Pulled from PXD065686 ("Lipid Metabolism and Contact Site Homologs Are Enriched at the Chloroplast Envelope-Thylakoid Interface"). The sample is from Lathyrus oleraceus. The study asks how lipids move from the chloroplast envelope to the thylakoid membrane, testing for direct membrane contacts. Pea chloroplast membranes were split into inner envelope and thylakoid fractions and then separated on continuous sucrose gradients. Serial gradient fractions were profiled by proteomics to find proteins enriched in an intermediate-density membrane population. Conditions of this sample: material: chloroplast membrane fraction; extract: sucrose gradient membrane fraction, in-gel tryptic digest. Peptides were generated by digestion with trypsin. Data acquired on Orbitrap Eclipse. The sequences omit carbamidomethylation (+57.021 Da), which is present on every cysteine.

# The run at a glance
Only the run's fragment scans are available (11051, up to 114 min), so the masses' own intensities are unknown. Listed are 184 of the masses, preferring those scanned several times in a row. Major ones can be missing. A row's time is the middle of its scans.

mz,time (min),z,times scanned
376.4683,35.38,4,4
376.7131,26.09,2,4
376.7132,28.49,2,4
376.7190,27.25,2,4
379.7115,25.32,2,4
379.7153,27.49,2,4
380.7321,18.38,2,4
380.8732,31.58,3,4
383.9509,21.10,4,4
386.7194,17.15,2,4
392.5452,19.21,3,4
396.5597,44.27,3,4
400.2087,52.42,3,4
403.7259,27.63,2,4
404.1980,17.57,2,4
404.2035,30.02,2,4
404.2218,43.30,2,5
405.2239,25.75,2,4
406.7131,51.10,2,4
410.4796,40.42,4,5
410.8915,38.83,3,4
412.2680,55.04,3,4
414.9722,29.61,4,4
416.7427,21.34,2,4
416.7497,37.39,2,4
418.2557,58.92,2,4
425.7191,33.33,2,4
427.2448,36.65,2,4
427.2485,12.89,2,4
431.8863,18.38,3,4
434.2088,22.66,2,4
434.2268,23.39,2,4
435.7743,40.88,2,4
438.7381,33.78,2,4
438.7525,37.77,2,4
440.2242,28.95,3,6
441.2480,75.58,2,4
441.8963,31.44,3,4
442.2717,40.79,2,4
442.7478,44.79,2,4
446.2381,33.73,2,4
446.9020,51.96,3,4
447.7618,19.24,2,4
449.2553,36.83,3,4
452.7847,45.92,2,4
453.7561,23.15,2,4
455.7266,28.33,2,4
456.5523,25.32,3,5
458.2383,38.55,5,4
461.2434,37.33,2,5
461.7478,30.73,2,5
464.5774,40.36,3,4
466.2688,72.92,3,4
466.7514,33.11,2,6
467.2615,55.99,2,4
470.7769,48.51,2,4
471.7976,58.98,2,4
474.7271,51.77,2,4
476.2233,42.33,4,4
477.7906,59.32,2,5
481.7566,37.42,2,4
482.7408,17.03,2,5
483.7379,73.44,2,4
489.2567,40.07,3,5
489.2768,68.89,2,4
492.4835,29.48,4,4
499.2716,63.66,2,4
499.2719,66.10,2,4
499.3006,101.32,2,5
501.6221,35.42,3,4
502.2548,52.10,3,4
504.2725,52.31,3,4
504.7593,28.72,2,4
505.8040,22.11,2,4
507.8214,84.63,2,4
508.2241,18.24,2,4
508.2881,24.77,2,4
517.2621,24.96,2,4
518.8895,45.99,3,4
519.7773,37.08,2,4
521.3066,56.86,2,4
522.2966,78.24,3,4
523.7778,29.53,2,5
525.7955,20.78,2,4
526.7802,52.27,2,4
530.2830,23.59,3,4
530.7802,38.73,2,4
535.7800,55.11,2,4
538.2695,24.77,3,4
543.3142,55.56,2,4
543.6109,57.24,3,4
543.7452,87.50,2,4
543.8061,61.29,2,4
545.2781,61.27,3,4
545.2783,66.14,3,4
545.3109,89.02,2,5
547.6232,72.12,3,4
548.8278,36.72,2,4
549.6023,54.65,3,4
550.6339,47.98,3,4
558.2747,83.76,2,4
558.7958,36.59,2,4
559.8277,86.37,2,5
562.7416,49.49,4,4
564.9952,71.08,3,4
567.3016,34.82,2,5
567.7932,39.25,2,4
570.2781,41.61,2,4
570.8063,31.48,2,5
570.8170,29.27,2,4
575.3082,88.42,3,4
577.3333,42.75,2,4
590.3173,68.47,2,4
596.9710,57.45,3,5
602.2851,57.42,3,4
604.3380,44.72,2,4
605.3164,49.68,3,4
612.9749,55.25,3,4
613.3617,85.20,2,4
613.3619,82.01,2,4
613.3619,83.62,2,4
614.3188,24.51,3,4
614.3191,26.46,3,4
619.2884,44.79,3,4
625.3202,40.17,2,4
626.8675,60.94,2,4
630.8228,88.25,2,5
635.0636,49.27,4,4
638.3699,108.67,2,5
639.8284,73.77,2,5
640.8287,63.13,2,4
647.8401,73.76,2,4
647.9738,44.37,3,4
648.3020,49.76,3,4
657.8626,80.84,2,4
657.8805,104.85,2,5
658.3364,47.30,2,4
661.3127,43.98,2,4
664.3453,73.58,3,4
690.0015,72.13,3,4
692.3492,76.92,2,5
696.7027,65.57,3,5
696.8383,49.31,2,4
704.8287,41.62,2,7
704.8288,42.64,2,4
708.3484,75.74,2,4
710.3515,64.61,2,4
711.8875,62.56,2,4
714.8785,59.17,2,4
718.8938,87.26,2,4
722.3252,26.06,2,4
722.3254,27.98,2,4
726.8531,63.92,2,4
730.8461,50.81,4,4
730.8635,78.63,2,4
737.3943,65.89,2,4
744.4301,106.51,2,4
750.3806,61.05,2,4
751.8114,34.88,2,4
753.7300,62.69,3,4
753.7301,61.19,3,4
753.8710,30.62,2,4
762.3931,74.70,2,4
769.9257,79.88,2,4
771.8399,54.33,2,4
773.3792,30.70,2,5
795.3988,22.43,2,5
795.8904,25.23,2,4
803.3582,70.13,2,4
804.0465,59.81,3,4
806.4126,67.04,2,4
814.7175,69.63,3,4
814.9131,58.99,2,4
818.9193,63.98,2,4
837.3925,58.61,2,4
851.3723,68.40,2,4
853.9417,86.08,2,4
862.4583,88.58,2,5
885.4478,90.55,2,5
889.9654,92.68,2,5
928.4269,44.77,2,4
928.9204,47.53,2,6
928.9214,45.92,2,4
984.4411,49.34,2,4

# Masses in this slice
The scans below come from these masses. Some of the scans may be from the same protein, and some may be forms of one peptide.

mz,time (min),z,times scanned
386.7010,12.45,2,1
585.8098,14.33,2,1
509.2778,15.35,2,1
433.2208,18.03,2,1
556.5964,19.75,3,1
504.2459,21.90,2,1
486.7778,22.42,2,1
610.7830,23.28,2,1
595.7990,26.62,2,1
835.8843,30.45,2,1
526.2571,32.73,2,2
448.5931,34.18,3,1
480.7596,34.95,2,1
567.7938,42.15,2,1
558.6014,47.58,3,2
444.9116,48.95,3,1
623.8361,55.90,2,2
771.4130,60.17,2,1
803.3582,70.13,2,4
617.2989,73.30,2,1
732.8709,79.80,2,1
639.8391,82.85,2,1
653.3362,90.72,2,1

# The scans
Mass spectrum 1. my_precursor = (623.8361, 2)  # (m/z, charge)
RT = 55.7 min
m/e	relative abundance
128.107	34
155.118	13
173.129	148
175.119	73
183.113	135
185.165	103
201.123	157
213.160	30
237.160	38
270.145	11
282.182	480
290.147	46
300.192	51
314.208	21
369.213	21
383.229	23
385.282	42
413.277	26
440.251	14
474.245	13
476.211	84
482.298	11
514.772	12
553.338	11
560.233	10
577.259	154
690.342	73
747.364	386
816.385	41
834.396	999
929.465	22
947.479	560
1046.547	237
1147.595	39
Identified fragments: a2 (173.129) | y1 (175.119) | b2-H2O (183.113) | int VI-CO (185.165) | b2 (201.123) | int VI (213.160) | b3-H2O (282.182) | y2 (290.147) | b3 (300.192) | int TVI (314.208) | a4 (385.282) | b4 (413.277) | y9++ (474.245) | y4 (476.211) | b5-H2O (482.298) | y10-H2O++ (514.772) | y5-NH3 (560.233) | y5 (577.259) | y6 (690.342) | y7 (747.364) | y8-H2O (816.385) | y8 (834.396) | y9-H2O (929.465) | y9 (947.479) | y10 (1046.547) | y11 (1147.595)
Best hit: VTVISGLTGEDR
ID confidence: firm, 99%
From: YdbS-like PH domain-containing protein (KIW84_023603, A0A9D4YDE2)

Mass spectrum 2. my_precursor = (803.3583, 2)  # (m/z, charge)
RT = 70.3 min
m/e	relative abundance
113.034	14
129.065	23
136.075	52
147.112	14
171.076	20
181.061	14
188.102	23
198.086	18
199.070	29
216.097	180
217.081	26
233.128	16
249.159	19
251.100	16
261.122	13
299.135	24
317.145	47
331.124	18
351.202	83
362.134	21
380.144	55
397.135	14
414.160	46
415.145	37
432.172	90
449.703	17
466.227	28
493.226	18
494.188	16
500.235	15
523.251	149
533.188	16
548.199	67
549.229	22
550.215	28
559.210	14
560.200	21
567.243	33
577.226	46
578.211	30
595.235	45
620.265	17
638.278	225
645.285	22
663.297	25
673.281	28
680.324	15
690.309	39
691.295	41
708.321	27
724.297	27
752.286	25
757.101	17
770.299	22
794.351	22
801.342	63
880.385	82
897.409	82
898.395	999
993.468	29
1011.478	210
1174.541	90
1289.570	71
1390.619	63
Identified fragments: -
Best hit: unknown

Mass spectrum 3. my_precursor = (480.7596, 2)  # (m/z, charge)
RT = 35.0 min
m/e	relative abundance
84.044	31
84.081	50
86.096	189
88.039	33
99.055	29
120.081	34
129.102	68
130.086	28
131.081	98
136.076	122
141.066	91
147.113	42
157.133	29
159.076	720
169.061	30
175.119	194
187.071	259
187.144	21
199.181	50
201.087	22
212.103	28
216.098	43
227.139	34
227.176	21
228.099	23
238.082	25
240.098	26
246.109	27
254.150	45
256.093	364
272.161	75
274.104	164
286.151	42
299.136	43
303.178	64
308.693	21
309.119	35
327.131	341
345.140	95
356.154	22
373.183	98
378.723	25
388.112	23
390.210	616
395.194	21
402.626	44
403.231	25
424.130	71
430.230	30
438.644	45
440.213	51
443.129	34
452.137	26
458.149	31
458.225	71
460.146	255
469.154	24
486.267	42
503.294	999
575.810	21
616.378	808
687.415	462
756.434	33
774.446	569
Identified fragments: imm(Q-NH3) (84.044) | imm(L/I) (86.096) | a1 (88.039) | a2 (159.076) | b2-H2O (169.061) | y1 (175.119) | b2 (187.071) | int LI-CO (199.181) | int SQ (216.098) | int LI (227.176) | a3 (246.109) | int SAL-H2O (254.150) | b3-H2O (256.093) | int SAL (272.161) | b3 (274.104) | y2-NH3 (286.151) | y2 (303.178) | y5++ (308.693) | b4-H2O (327.131) | b4 (345.140) | y3-NH3 (373.183) | y7-H2O++ (378.723) | y3 (390.210) | a5 (430.230) | b5-H2O (440.213) | b5 (458.225) | y4-NH3 (486.267) | y4 (503.294) | y5 (616.378) | y6 (687.415) | y7-H2O (756.434) | y7 (774.446)
Best hit: DASALISQR
ID confidence: firm, 99%
From: Uncharacterized protein (KIW84_071256, A0A9D4VIB0)

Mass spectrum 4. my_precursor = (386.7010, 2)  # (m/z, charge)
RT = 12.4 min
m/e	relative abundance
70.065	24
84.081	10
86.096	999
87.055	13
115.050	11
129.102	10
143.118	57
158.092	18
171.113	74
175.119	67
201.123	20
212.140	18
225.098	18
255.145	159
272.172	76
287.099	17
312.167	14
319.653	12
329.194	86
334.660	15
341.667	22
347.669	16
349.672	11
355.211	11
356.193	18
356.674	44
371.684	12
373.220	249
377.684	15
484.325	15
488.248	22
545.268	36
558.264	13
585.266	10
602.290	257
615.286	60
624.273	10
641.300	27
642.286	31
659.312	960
Identified fragments: imm(P) (70.065) | imm(L/I) (86.096) | int GG-CO (87.055) | int GG (115.050) | a2 (143.118) | y1-NH3 (158.092) | b2 (171.113) | y1 (175.119) | y2-NH3 (255.145) | y2 (272.172) | int GGGD (287.099) | y3-H2O (355.211) | y3-NH3 (356.193) | y3 (373.220) | y4 (488.248) | y5 (545.268) | y6-NH3 (585.266) | y6 (602.290) | y7-H2O (641.300) | y7-NH3 (642.286) | y7 (659.312)
Best hit: IGGGDTPR
ID confidence: firm, 99%
From: peptidylprolyl isomerase (KIW84_070097, A0A9D4ZTX9)

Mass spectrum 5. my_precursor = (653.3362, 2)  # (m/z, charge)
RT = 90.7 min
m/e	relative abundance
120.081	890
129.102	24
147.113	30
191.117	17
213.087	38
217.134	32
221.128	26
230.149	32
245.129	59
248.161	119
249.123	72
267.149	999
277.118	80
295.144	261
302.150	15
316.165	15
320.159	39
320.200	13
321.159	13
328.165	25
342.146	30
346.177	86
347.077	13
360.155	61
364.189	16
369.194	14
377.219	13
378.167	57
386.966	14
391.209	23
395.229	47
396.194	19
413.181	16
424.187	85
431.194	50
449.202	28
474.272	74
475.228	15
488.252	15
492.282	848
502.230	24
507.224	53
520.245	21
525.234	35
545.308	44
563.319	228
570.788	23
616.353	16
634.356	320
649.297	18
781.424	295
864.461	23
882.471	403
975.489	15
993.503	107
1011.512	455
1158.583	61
Identified fragments: -
Best hit: none found
Several fragments fit a peptide of similar m/z: FFETFAAPFTK, 2+, precursor 653.33. Ions: y1 (147.113) | y2 (248.161) | b2 (295.144) | y3 (395.229) | b3 (424.187) | y4 (492.282) | b4 (525.234) | y5 (563.319) | y6 (634.356) | y7 (781.424) | y8 (882.471) | y9 (1011.512) | y10 (1158.583)

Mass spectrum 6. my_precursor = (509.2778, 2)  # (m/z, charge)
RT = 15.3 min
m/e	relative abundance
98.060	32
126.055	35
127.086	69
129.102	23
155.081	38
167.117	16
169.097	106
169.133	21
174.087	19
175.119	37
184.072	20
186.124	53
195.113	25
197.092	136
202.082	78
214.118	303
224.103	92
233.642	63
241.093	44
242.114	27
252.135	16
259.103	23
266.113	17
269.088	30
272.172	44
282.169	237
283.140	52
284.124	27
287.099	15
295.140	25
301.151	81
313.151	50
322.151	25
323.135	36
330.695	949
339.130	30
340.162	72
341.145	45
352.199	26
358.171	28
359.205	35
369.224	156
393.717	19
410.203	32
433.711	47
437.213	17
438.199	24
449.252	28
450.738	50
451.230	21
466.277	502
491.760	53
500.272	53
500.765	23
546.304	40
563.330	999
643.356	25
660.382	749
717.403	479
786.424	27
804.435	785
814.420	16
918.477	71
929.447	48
Identified fragments: int GP-CO (127.086) | int GP (155.081) | int PP-CO (167.117) | int NS-CO (174.087) | y1 (175.119) | int NS-H2O (184.072) | a2 (186.124) | int PP (195.113) | b2-NH3 (197.092) | int NS (202.082) | b2 (214.118) | int SGP-H2O (224.103) | int NSG-H2O (241.093) | int SGP (242.114) | int GPP (252.135) | int NSG (259.103) | y2 (272.172) | y5++ (282.169) | b3-H2O (283.140) | b3-NH3 (284.124) | b3 (301.151) | y6++ (330.695) | b4-H2O (340.162) | b4-NH3 (341.145) | y3-NH3 (352.199) | b4 (358.171) | y7++ (359.205) | y3 (369.224) | y8-H2O++ (393.717) | b5-H2O (437.213) | b5-NH3 (438.199) | y4-NH3 (449.252) | y9-H2O++ (450.738) | y9-NH3++ (451.230) | y4 (466.277) | precursor-H2O++ (500.272) | precursor-NH3++ (500.765) | y5-NH3 (546.304) | y5 (563.330) | y6-NH3 (643.356) | y6 (660.382) | y7 (717.403) | y8-H2O (786.424) | y8 (804.435) | y9 (918.477)
Best hit: VNSGPPPPPR
ID confidence: firm, 99%
From: RNA-binding protein cp29b (KIW84_061957, A0A9D4W3X4)

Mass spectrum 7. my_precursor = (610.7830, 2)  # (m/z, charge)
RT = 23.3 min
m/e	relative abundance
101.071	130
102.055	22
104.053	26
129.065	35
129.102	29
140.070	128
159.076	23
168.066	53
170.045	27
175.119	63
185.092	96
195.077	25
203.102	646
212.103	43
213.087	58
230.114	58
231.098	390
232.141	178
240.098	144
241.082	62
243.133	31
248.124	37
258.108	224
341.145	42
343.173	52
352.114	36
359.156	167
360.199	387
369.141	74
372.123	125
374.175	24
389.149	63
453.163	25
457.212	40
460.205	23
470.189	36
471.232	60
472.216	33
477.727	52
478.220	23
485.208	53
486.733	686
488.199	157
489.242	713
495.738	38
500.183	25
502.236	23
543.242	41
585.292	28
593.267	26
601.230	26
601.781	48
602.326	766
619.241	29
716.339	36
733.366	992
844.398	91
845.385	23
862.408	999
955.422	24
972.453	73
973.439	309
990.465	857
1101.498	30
Identified fragments: -
Best hit: not identified

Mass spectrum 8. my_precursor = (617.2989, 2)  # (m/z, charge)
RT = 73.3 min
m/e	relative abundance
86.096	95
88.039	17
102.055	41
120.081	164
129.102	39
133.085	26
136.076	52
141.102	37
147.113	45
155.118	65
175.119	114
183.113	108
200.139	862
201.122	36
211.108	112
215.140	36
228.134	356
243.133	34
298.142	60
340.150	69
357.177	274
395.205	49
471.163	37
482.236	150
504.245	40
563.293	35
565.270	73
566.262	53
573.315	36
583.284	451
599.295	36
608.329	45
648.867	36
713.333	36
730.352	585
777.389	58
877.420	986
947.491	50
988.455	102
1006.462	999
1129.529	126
Identified fragments: imm(L/I) (86.096) | imm(E) (102.055) | imm(F) (120.081) | imm(Y) (136.076) | y1 (175.119) | a2 (200.139) | b2-NH3 (211.108) | int LE-CO (215.140) | b2 (228.134) | int LE (243.133) | b3-NH3 (340.150) | b3 (357.177) | y3 (395.205) | y4 (482.236) | b4 (504.245) | y5-H2O (565.270) | y5-NH3 (566.262) | y5 (583.284) | y6 (730.352) | y7 (877.420) | y8-H2O (988.455) | y8 (1006.462)
Best hit: NLEFFTSGYR
ID confidence: firm, 99%
From: Canalicular multispecific organic anion transporter 1 (KIW84_013641, A0A9D5GY39)

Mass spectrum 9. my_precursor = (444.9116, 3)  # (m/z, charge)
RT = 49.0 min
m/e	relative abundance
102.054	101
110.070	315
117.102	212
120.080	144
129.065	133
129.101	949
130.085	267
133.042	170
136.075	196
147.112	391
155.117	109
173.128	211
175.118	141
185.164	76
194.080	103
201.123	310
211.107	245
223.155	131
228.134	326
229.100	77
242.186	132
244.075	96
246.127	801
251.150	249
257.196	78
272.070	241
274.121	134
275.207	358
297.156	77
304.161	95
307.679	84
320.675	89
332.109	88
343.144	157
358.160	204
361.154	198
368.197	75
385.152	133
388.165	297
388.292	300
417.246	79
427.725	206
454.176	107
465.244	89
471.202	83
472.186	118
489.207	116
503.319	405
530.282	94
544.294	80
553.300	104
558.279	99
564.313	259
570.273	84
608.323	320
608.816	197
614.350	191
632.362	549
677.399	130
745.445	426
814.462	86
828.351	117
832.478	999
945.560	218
Identified fragments: imm(E) (102.054) | y1-H2O (129.101) | y1-NH3 (130.085) | imm(C(cam)) (133.042) | y1 (147.112) | int LS-CO (173.128) | int LS (201.123) | b2-NH3 (211.107) | b2 (228.134) | int LK (242.186) | int CL-CO (246.127) | y2-H2O (257.196) | int CL (274.121) | y2 (275.207) | y5-H2O++ (307.679) | int CLS-H2O (343.144) | int LED (358.160) | int CLS (361.154) | b3 (388.165) | y3 (388.292) | y4 (503.319) | y9-H2O++ (544.294) | y9++ (553.300) | b5-H2O (570.273) | y10-H2O++ (608.323) | y10-NH3++ (608.816) | y5-H2O (614.350) | y5 (632.362) | y6 (745.445) | y7-H2O (814.462) | y7 (832.478) | y8 (945.560)
Best hit: VQCLSLEDLKK
ID confidence: firm, 99%
From: Lipocalin/cytosolic fatty-acid binding domain-containing protein (KIW84_020379, A0A9D4YAG4)

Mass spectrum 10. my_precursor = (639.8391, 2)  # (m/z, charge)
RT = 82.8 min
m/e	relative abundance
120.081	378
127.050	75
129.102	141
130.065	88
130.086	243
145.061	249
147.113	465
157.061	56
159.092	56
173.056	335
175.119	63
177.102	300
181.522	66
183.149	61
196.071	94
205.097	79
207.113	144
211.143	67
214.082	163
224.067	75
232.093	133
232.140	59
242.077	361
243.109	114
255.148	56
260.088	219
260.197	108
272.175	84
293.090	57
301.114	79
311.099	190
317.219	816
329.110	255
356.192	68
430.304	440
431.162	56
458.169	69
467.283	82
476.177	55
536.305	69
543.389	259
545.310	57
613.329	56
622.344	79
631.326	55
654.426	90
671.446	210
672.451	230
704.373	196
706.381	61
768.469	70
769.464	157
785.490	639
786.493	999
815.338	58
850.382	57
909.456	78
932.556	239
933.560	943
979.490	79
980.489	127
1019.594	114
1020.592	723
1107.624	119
Identified fragments: -
Best hit: none found

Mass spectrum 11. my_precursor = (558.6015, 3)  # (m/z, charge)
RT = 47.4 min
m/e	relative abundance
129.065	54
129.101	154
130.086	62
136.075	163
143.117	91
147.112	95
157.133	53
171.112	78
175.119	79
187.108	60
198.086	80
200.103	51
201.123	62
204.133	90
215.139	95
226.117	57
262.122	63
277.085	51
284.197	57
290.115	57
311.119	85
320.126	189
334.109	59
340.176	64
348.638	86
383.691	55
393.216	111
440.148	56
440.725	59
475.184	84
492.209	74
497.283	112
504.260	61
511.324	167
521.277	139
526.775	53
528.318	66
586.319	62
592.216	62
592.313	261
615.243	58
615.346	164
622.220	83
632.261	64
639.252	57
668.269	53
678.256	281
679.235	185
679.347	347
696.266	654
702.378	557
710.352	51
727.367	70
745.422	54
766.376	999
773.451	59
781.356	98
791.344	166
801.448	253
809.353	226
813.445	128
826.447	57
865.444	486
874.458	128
Identified fragments: y1-H2O (129.101) | y1-NH3 (130.086) | imm(Y) (136.075) | int GL-CO (143.117) | y1 (147.112) | int GL (171.112) | int VS (187.108) | b2 (200.103) | int EM(ox) (277.085) | int EM(ox)G (334.109) | y6++ (340.176) | y7++ (383.691) | y3 (393.216) | int YEM(ox) (440.148) | b4-NH3 (475.184) | b4 (492.209) | y4 (521.277) | y5-CH4SO (528.318) | y5 (592.313) | y6-CH4SO (615.346) | b5-NH3 (622.220) | b5 (639.252) | a6 (668.269) | b6-H2O (678.256) | b6-NH3 (679.235) | y6 (679.347) | b6 (696.266) | y7-CH4SO (702.378) | y7 (766.376) | a7 (781.356) | b7-H2O (791.344) | y8-CH4SO (801.448) | b7 (809.353) | y8 (865.444)
Best hit: QAYEM(ox)GLVSSAQM(ox)VK
ID confidence: firm, 99%
From: Protein RETICULATA-RELATED 1, chloroplastic (KIW84_056920, A0A9D5ALS9)

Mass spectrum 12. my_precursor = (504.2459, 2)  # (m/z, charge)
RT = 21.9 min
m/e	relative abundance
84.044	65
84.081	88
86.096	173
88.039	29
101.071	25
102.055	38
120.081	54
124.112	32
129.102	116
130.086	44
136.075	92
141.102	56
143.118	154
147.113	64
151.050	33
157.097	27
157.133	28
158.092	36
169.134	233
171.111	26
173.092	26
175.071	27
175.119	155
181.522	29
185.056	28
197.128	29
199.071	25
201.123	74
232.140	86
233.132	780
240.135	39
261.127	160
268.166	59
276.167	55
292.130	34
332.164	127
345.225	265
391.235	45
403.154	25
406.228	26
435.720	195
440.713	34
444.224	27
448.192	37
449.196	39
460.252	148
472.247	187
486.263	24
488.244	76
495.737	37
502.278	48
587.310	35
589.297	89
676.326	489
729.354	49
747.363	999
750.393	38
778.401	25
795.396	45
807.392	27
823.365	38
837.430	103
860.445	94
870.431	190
Identified fragments: imm(E-H2O) (84.044) | imm(L/I) (86.096) | imm(D) (88.039) | imm(E) (102.055) | int IG-CO (143.118) | y1-NH3 (158.092) | int IG (171.111) | y1 (175.119) | b2-CH4SO (197.128) | y2 (232.140) | a2 (233.132) | b2 (261.127) | b3-CH4SO (268.166) | b3 (332.164) | y3 (345.225) | y4 (460.252) | precursor-CH4SO++ (472.247) | precursor-NH3++ (495.737) | y5 (589.297) | y6 (676.326) | y7-H2O (729.354) | y7 (747.363) | y8 (860.445)
Best hit: M(ox)IASEDIGR
ID confidence: firm, 99%
From: Complex III subunit II (KIW84_045995, A0A9D4XLW6)

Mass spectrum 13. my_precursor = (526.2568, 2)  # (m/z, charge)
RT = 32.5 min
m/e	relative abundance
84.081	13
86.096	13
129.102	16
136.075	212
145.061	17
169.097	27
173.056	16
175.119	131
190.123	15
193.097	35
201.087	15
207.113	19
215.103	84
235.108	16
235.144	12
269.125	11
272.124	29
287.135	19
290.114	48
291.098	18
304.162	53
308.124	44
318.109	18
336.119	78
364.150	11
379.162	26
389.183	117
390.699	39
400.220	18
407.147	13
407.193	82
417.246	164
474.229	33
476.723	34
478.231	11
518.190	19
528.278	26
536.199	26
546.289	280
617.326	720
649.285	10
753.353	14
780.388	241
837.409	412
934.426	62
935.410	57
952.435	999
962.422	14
Identified fragments: -
Best hit: none found

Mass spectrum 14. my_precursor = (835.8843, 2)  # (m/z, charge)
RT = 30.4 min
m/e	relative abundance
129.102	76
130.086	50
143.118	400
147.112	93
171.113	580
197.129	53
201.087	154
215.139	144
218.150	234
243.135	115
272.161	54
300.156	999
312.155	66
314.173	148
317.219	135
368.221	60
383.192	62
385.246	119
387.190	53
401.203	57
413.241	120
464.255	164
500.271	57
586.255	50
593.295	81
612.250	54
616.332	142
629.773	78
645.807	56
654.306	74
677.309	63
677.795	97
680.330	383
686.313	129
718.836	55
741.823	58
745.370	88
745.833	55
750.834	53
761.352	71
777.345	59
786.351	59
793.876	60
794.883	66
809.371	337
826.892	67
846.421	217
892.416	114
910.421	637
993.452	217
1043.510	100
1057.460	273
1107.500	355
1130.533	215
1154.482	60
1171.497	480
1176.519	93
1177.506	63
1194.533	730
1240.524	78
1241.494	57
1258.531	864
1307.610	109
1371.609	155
Identified fragments: y1-H2O (129.102) | y1-NH3 (130.086) | a2 (143.118) | y1 (147.112) | b2 (171.113) | int AE (201.087) | int EL-CO (215.139) | y2 (218.150) | int EL (243.135) | a3 (272.161) | b3 (300.156) | int AEL (314.173) | y3 (317.219) | a4 (385.246) | int AELS (401.203) | b4 (413.241) | y4 (464.255) | b5 (500.271) | y10++ (586.255) | y5 (593.295) | y6-CH4SO (616.332) | y11++ (629.773) | y12-H2O++ (677.309) | y12-NH3++ (677.795) | y6 (680.330) | y12++ (686.313) | y13-CH4SO++ (718.836) | y13-H2O++ (741.823) | y7-CH4SO (745.370) | y13++ (750.834) | b7 (761.352) | y14-H2O++ (777.345) | y14++ (786.351) | y7 (809.371) | y8-CH4SO (846.421) | y8-H2O (892.416) | y8 (910.421) | y9-CH4SO (993.452) | y9 (1057.460) | y10-CH4SO (1107.500) | y10-NH3 (1154.482) | y10 (1171.497) | y11-CH4SO (1194.533) | y11-H2O (1240.524) | y11-NH3 (1241.494) | y11 (1258.531) | y12-CH4SO (1307.610) | y12 (1371.609)
Best hit: VAELSNM(ox)TESEM(ox)VAK
ID confidence: firm, 99%
From: Protein chup1 (KIW84_022918, A0A9D4YBM3)

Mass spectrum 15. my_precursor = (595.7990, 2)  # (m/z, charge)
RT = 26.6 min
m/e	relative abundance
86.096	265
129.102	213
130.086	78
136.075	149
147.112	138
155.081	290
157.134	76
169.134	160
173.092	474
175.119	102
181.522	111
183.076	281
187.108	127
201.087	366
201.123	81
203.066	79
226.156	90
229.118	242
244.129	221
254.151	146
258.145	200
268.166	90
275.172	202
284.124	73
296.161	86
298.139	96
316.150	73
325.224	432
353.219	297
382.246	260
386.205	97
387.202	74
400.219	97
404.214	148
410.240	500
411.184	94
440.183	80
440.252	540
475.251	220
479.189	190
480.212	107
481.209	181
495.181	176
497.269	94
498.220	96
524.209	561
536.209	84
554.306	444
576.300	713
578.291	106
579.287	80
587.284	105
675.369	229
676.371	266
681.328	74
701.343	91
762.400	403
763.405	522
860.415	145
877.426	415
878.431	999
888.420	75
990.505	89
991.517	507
Identified fragments: imm(L/I) (86.096) | y1-H2O (129.102) | y1-NH3 (130.086) | y1 (147.112) | a2 (173.092) | b2-H2O (183.076) | b2 (201.087) | y2-NH3 (258.145) | y2 (275.172) | b3-H2O (296.161) | int LDS-H2O (298.139) | int LDS (316.150) | y3-H2O (386.205) | y3 (404.214) | b4-H2O (411.184) | y4 (475.251) | b5-H2O (498.220) | y5 (576.300) | precursor-NH3++ (587.284) | y6 (675.369) | y7 (762.400) | y8 (877.426) | y9 (990.505)
Best hit: EALDSVTAEQK
ID confidence: firm, 99%
From: GOLD domain-containing protein (KIW84_065528, A0A9D4WEX0)

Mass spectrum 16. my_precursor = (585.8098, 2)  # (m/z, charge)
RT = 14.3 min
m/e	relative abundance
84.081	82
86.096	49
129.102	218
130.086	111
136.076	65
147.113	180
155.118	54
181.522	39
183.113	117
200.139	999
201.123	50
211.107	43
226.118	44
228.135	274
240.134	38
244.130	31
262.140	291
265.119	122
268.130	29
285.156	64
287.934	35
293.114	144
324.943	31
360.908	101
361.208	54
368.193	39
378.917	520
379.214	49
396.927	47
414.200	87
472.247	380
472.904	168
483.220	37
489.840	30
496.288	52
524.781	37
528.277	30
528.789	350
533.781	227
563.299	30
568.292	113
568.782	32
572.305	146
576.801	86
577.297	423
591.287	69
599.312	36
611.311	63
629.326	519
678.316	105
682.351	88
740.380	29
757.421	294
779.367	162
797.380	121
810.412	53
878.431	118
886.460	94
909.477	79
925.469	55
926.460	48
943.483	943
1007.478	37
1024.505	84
Identified fragments: imm(K-NH3) (84.081) | imm(L/I) (86.096) | y1-H2O (129.102) | y1-NH3 (130.086) | y1 (147.113) | a2 (200.139) | b2-NH3 (211.107) | b2 (228.135) | y2-H2O (244.130) | y2 (262.140) | b3-NH3 (268.130) | b3 (285.156) | y3 (361.208) | int GPNV (368.193) | y7++ (379.214) | b4 (414.200) | y9++ (472.247) | y10++ (528.789) | y5 (572.305) | precursor-H2O++ (576.801) | precursor-NH3++ (577.297) | b6 (599.312) | y6-H2O (611.311) | y6 (629.326) | y7 (757.421) | b8 (810.412) | y8 (886.460) | b9 (909.477) | y9-H2O (925.469) | y9-NH3 (926.460) | y9 (943.483) | b10-NH3 (1007.478) | b10 (1024.505)
Best hit: NLGEKGPNVDK
ID confidence: firm, 99%
From: Transmembrane protein (KIW84_076746, A0A9D4VZ21)

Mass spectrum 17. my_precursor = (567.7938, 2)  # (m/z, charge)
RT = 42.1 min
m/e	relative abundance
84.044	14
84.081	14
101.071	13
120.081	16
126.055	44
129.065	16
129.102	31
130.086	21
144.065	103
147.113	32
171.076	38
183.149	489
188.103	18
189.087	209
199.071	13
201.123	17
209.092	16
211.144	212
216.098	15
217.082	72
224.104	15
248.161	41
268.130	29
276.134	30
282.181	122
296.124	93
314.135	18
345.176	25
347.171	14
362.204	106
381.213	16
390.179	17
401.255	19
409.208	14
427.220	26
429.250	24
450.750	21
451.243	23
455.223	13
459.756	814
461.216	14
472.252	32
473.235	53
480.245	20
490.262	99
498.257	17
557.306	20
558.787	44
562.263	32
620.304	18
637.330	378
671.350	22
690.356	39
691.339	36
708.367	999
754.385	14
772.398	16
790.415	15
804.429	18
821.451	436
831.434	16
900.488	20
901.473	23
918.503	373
Identified fragments: -
Best hit: not identified

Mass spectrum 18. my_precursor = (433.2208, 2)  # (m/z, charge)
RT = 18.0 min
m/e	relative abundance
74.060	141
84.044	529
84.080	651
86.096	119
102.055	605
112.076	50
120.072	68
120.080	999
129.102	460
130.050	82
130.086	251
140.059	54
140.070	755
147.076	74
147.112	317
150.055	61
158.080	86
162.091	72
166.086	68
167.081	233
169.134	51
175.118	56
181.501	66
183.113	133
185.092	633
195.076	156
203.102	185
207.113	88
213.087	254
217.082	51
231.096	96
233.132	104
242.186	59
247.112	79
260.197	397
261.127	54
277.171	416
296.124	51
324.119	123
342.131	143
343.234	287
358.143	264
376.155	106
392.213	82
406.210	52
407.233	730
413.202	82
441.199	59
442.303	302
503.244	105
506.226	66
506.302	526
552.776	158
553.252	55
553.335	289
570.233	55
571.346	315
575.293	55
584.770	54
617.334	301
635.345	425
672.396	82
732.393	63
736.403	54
Identified fragments: imm(T) (74.060) | imm(E-H2O) (84.044) | imm(K-NH3) (84.080) | imm(L/I) (86.096) | a1 (102.055) | y1-H2O (129.102) | y1-NH3 (130.086) | y1 (147.112) | a2 (203.102) | b2-H2O (213.087) | b2 (231.096) | y2-H2O (242.186) | y2 (260.197) | b3-H2O (342.131) | y3-CH4SO (343.234) | int EVM(ox)-H2O (358.143) | int EVM(ox) (376.155) | y3 (407.233) | b4-H2O (441.199) | y4-CH4SO (442.303) | y4 (506.302) | y5-CH4SO (571.346) | y5-H2O (617.334) | y5 (635.345) | y6-CH4SO (672.396)
Best hit: ETEVM(ox)LK
ID confidence: firm, 99%
From: Uncharacterized protein (KIW84_057006, A0A9D5AHJ7)

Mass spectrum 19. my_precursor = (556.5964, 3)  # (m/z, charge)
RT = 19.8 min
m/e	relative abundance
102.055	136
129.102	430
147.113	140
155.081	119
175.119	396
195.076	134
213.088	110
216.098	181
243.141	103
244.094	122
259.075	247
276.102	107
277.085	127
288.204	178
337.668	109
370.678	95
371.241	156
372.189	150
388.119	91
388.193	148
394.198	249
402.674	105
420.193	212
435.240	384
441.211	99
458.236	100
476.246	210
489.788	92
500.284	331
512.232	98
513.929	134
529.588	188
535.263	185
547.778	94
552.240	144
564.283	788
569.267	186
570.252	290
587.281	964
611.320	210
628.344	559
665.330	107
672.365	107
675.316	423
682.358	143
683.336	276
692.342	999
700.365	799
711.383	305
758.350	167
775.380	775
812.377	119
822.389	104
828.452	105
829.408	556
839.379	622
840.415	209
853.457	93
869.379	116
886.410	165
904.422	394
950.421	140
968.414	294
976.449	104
Identified fragments: imm(E) (102.055) | y1 (175.119) | int SQ (216.098) | int NE (244.094) | int EM(ox)-H2O (259.075) | int M(ox)Q (276.102) | int EM(ox) (277.085) | y2 (288.204) | y5-H2O++ (337.668) | y3-CH4SO (371.241) | b3 (372.189) | y6-CH4SO++ (388.193) | y6++ (420.193) | y3 (435.240) | b4-H2O (441.211) | y4-CH4SO (500.284) | precursor-CH4SO+++ (535.263) | y4 (564.283) | b5-H2O (569.267) | b5-NH3 (570.252) | b5 (587.281) | y5-CH4SO (628.344) | a6 (672.365) | y5-NH3 (675.316) | b6-H2O (682.358) | b6-NH3 (683.336) | y5 (692.342) | b6 (700.365) | y6-CH4SO (775.380) | b7-NH3 (812.377) | b7 (829.408) | y6 (839.379) | y7-CH4SO (904.422) | y7 (968.414) | b8 (976.449)
Best hit: KNESQLEM(ox)QEM(ox)IR
ID confidence: firm, 99%
From: Lipocalin/cytosolic fatty-acid binding domain-containing protein (KIW84_020379, A0A9D4YAG4)

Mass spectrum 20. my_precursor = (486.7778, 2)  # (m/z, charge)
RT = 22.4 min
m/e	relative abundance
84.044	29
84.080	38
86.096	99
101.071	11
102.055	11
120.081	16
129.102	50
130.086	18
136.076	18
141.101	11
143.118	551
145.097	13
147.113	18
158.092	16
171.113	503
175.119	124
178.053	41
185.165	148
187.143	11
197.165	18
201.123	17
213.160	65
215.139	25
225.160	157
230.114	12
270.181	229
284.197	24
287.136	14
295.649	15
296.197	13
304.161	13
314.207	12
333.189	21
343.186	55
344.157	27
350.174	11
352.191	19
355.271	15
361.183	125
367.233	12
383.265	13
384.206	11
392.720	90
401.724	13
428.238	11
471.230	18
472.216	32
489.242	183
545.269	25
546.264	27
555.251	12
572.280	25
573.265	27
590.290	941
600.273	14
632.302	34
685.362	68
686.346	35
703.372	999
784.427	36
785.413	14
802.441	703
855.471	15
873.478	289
Identified fragments: imm(E-H2O) (84.044) | imm(L/I) (86.096) | imm(Q) (101.071) | imm(E) (102.055) | a2 (143.118) | y1-NH3 (158.092) | b2 (171.113) | y1 (175.119) | int VL-CO (185.165) | int LT-CO (187.143) | int VL (213.160) | int LT (215.139) | int TQ (230.114) | b3 (270.181) | int AVL (284.197) | y2-NH3 (287.136) | y5++ (295.649) | int VLT-H2O (296.197) | y2 (304.161) | int VLT (314.207) | y6-H2O++ (343.186) | y3-NH3 (344.157) | y6++ (352.191) | a4 (355.271) | y3 (361.183) | b4 (383.265) | y7-H2O++ (392.720) | y7++ (401.724) | y8-H2O++ (428.238) | y4-H2O (471.230) | y4-NH3 (472.216) | y4 (489.242) | y5-H2O (572.280) | y5-NH3 (573.265) | y5 (590.290) | y6-H2O (685.362) | y6-NH3 (686.346) | y6 (703.372) | y7-H2O (784.427) | y7-NH3 (785.413) | y7 (802.441) | y8-H2O (855.471) | y8 (873.478)
Best hit: VAVLTQGER
ID confidence: firm, 99%
From: Large ribosomal subunit protein uL1c (RPL1, P49208)

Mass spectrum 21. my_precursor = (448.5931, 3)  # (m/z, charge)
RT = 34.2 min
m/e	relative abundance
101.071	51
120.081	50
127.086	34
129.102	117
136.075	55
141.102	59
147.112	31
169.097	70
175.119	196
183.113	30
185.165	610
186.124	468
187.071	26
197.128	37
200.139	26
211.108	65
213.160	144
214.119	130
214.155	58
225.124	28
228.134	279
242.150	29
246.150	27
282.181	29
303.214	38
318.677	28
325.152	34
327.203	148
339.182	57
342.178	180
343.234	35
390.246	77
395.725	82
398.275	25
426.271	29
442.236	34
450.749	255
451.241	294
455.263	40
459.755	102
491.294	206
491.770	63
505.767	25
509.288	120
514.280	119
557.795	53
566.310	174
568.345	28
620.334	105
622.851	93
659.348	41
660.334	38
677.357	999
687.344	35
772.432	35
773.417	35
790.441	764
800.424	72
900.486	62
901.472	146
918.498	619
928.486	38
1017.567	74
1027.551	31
Identified fragments: imm(Q) (101.071) | y1 (175.119) | a2 (185.165) | int NV-CO (186.124) | int GE (187.071) | int LN-CO (200.139) | b2 (213.160) | int NV (214.119) | int QL-CO (214.155) | int LN (228.134) | int QL (242.150) | y4++ (246.150) | y2 (303.214) | b3 (327.203) | y6++ (339.182) | int NVQ (342.178) | y3 (390.246) | y7++ (395.725) | a4 (398.275) | b4 (426.271) | y8-H2O++ (450.749) | y8-NH3++ (451.241) | int LNVQ (455.263) | y8++ (459.755) | y4 (491.294) | y9++ (509.288) | y10-NH3++ (557.795) | y10++ (566.310) | y5 (620.334) | y11++ (622.851) | y6-H2O (659.348) | y6-NH3 (660.334) | y6 (677.357) | y7-H2O (772.432) | y7-NH3 (773.417) | y7 (790.441) | y8-H2O (900.486) | y8-NH3 (901.472) | y8 (918.498) | y9 (1017.567)
Best hit: VLNVQLGETSKR
ID confidence: firm, 99%
From: Protein RETICULATA-RELATED 1, chloroplastic (KIW84_056920, A0A9D5ALS9)

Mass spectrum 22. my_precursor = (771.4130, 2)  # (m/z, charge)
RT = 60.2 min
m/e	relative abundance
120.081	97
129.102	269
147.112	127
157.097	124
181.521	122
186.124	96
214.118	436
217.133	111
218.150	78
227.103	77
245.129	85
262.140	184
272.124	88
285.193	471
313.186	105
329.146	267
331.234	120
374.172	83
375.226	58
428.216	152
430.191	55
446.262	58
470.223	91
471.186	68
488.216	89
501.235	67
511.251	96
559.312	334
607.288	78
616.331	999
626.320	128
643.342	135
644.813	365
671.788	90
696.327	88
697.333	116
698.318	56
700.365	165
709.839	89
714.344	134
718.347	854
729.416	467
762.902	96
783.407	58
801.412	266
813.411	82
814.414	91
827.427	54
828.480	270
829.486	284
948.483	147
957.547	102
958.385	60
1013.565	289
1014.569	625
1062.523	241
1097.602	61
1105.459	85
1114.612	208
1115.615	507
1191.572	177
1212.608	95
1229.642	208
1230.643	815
Identified fragments: a2 (129.102) | y1 (147.112) | b2 (157.097) | a3 (186.124) | b3 (214.118) | y2 (262.140) | int GVD (272.124) | a4 (285.193) | b4 (313.186) | int GGVD (329.146) | y3 (375.226) | b5 (428.216) | b6-H2O (511.251) | y5 (559.312) | y6 (616.331) | b8-H2O (696.327) | b8 (714.344) | y7 (729.416) | precursor-NH3++ (762.902) | b9 (813.411) | y8 (828.480) | y8 iso1 (829.486) | y10 (1013.565) | y11 (1114.612) | y12-NH3 (1212.608) | y12 (1229.642)
Best hit: VGGVDTGQVIGPSLDK
ID confidence: firm, 99%
From: GST C-terminal domain-containing protein (KIW84_061748, A0A9D4W6N9)

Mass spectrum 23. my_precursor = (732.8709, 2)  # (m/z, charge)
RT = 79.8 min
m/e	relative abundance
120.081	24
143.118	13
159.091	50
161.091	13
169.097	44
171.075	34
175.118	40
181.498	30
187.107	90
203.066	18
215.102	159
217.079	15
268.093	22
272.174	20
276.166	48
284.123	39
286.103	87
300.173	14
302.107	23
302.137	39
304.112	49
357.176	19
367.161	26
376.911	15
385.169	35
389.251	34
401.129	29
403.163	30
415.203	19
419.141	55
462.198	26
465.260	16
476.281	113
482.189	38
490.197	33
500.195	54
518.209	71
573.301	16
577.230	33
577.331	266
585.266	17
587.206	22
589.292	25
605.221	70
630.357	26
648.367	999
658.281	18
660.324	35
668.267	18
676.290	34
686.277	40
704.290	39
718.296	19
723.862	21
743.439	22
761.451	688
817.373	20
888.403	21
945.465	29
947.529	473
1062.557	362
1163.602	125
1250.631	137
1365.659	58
Identified fragments: imm(W) (159.091) | y1 (175.118) | a2 (187.107) | int DS (203.066) | b2 (215.102) | int WI-CO (272.174) | y2 (276.166) | b3-H2O (284.123) | int DST-H2O (286.103) | int WI (300.173) | b3 (302.137) | int DST (304.112) | b4-H2O (385.169) | y3 (389.251) | int TDW (403.163) | int DSTD (419.141) | y8-H2O++ (465.260) | y4 (476.281) | b5-H2O (500.195) | b5 (518.209) | y10-H2O++ (573.301) | y5 (577.331) | y6-H2O (630.357) | y6 (648.367) | a6 (676.290) | b6-H2O (686.277) | b6 (704.290) | precursor-H2O++ (723.862) | y7-H2O (743.439) | y7 (761.451) | b7 (817.373) | b8 (888.403) | y8 (947.529) | y9 (1062.557) | y10 (1163.602) | y11 (1250.631) | y12 (1365.659)
Best hit: VDSTDWIATSLTR
ID confidence: firm, 99%
From: peptidylprolyl isomerase (KIW84_070097, A0A9D4ZTX9)

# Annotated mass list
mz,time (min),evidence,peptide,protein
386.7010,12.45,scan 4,IGGGDTPR,peptidylprolyl isomerase (A0A9D4ZTX9)
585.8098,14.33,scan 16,NLGEKGPNVDK,Transmembrane protein (A0A9D4VZ21)
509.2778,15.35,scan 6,VNSGPPPPPR,RNA-binding protein cp29b (A0A9D4W3X4)
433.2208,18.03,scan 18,ETEVM(ox)LK,Uncharacterized protein (A0A9D5AHJ7)
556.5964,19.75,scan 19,KNESQLEM(ox)QEM(ox)IR,Lipocalin/cytosolic fatty-acid binding domain-containing protein (A0A9D4YAG4)
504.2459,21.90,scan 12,M(ox)IASEDIGR,Complex III subunit II (A0A9D4XLW6)
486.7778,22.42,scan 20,VAVLTQGER,RPL1
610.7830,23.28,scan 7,unlabelled,-
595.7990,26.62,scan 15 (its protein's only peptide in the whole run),EALDSVTAEQK,GOLD domain-containing protein (A0A9D4WEX0) (rests on one peptide)
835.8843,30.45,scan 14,VAELSNM(ox)TESEM(ox)VAK,Protein chup1 (A0A9D4YBM3)
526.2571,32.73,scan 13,unlabelled,-
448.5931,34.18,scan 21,VLNVQLGETSKR,"Protein RETICULATA-RELATED 1, chloroplastic (A0A9D5ALS9)"
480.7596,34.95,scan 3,DASALISQR,Uncharacterized protein (A0A9D4VIB0)
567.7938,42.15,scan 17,unlabelled,-
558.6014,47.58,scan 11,QAYEM(ox)GLVSSAQM(ox)VK,"Protein RETICULATA-RELATED 1, chloroplastic (A0A9D5ALS9)"
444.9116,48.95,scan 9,VQCLSLEDLKK,Lipocalin/cytosolic fatty-acid binding domain-containing protein (A0A9D4YAG4)
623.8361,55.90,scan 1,VTVISGLTGEDR,YdbS-like PH domain-containing protein (A0A9D4YDE2)
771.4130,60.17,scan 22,VGGVDTGQVIGPSLDK,GST C-terminal domain-containing protein (A0A9D4W6N9)
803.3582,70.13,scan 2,unlabelled,-
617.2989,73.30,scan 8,NLEFFTSGYR,Canalicular multispecific organic anion transporter 1 (A0A9D5GY39)
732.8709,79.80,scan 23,VDSTDWIATSLTR,peptidylprolyl isomerase (A0A9D4ZTX9)
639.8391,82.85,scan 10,unlabelled,-
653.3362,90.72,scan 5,unlabelled,-

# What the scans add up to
- Scans 4 and 23: 2 peptides of peptidylprolyl isomerase (KIW84_070097, A0A9D4ZTX9). These scans cover residues 75-87 and 145-152 of its 256 residues.
- Scans 9 and 19: 2 peptides of Lipocalin/cytosolic fatty-acid binding domain-containing protein (KIW84_020379, A0A9D4YAG4). These scans cover residues 176-198 of its 331 residues.
- Scans 11 and 21: 2 peptides of Protein RETICULATA-RELATED 1, chloroplastic (KIW84_056920, A0A9D5ALS9). These scans cover residues 198-212 and 432-443 of its 526 residues.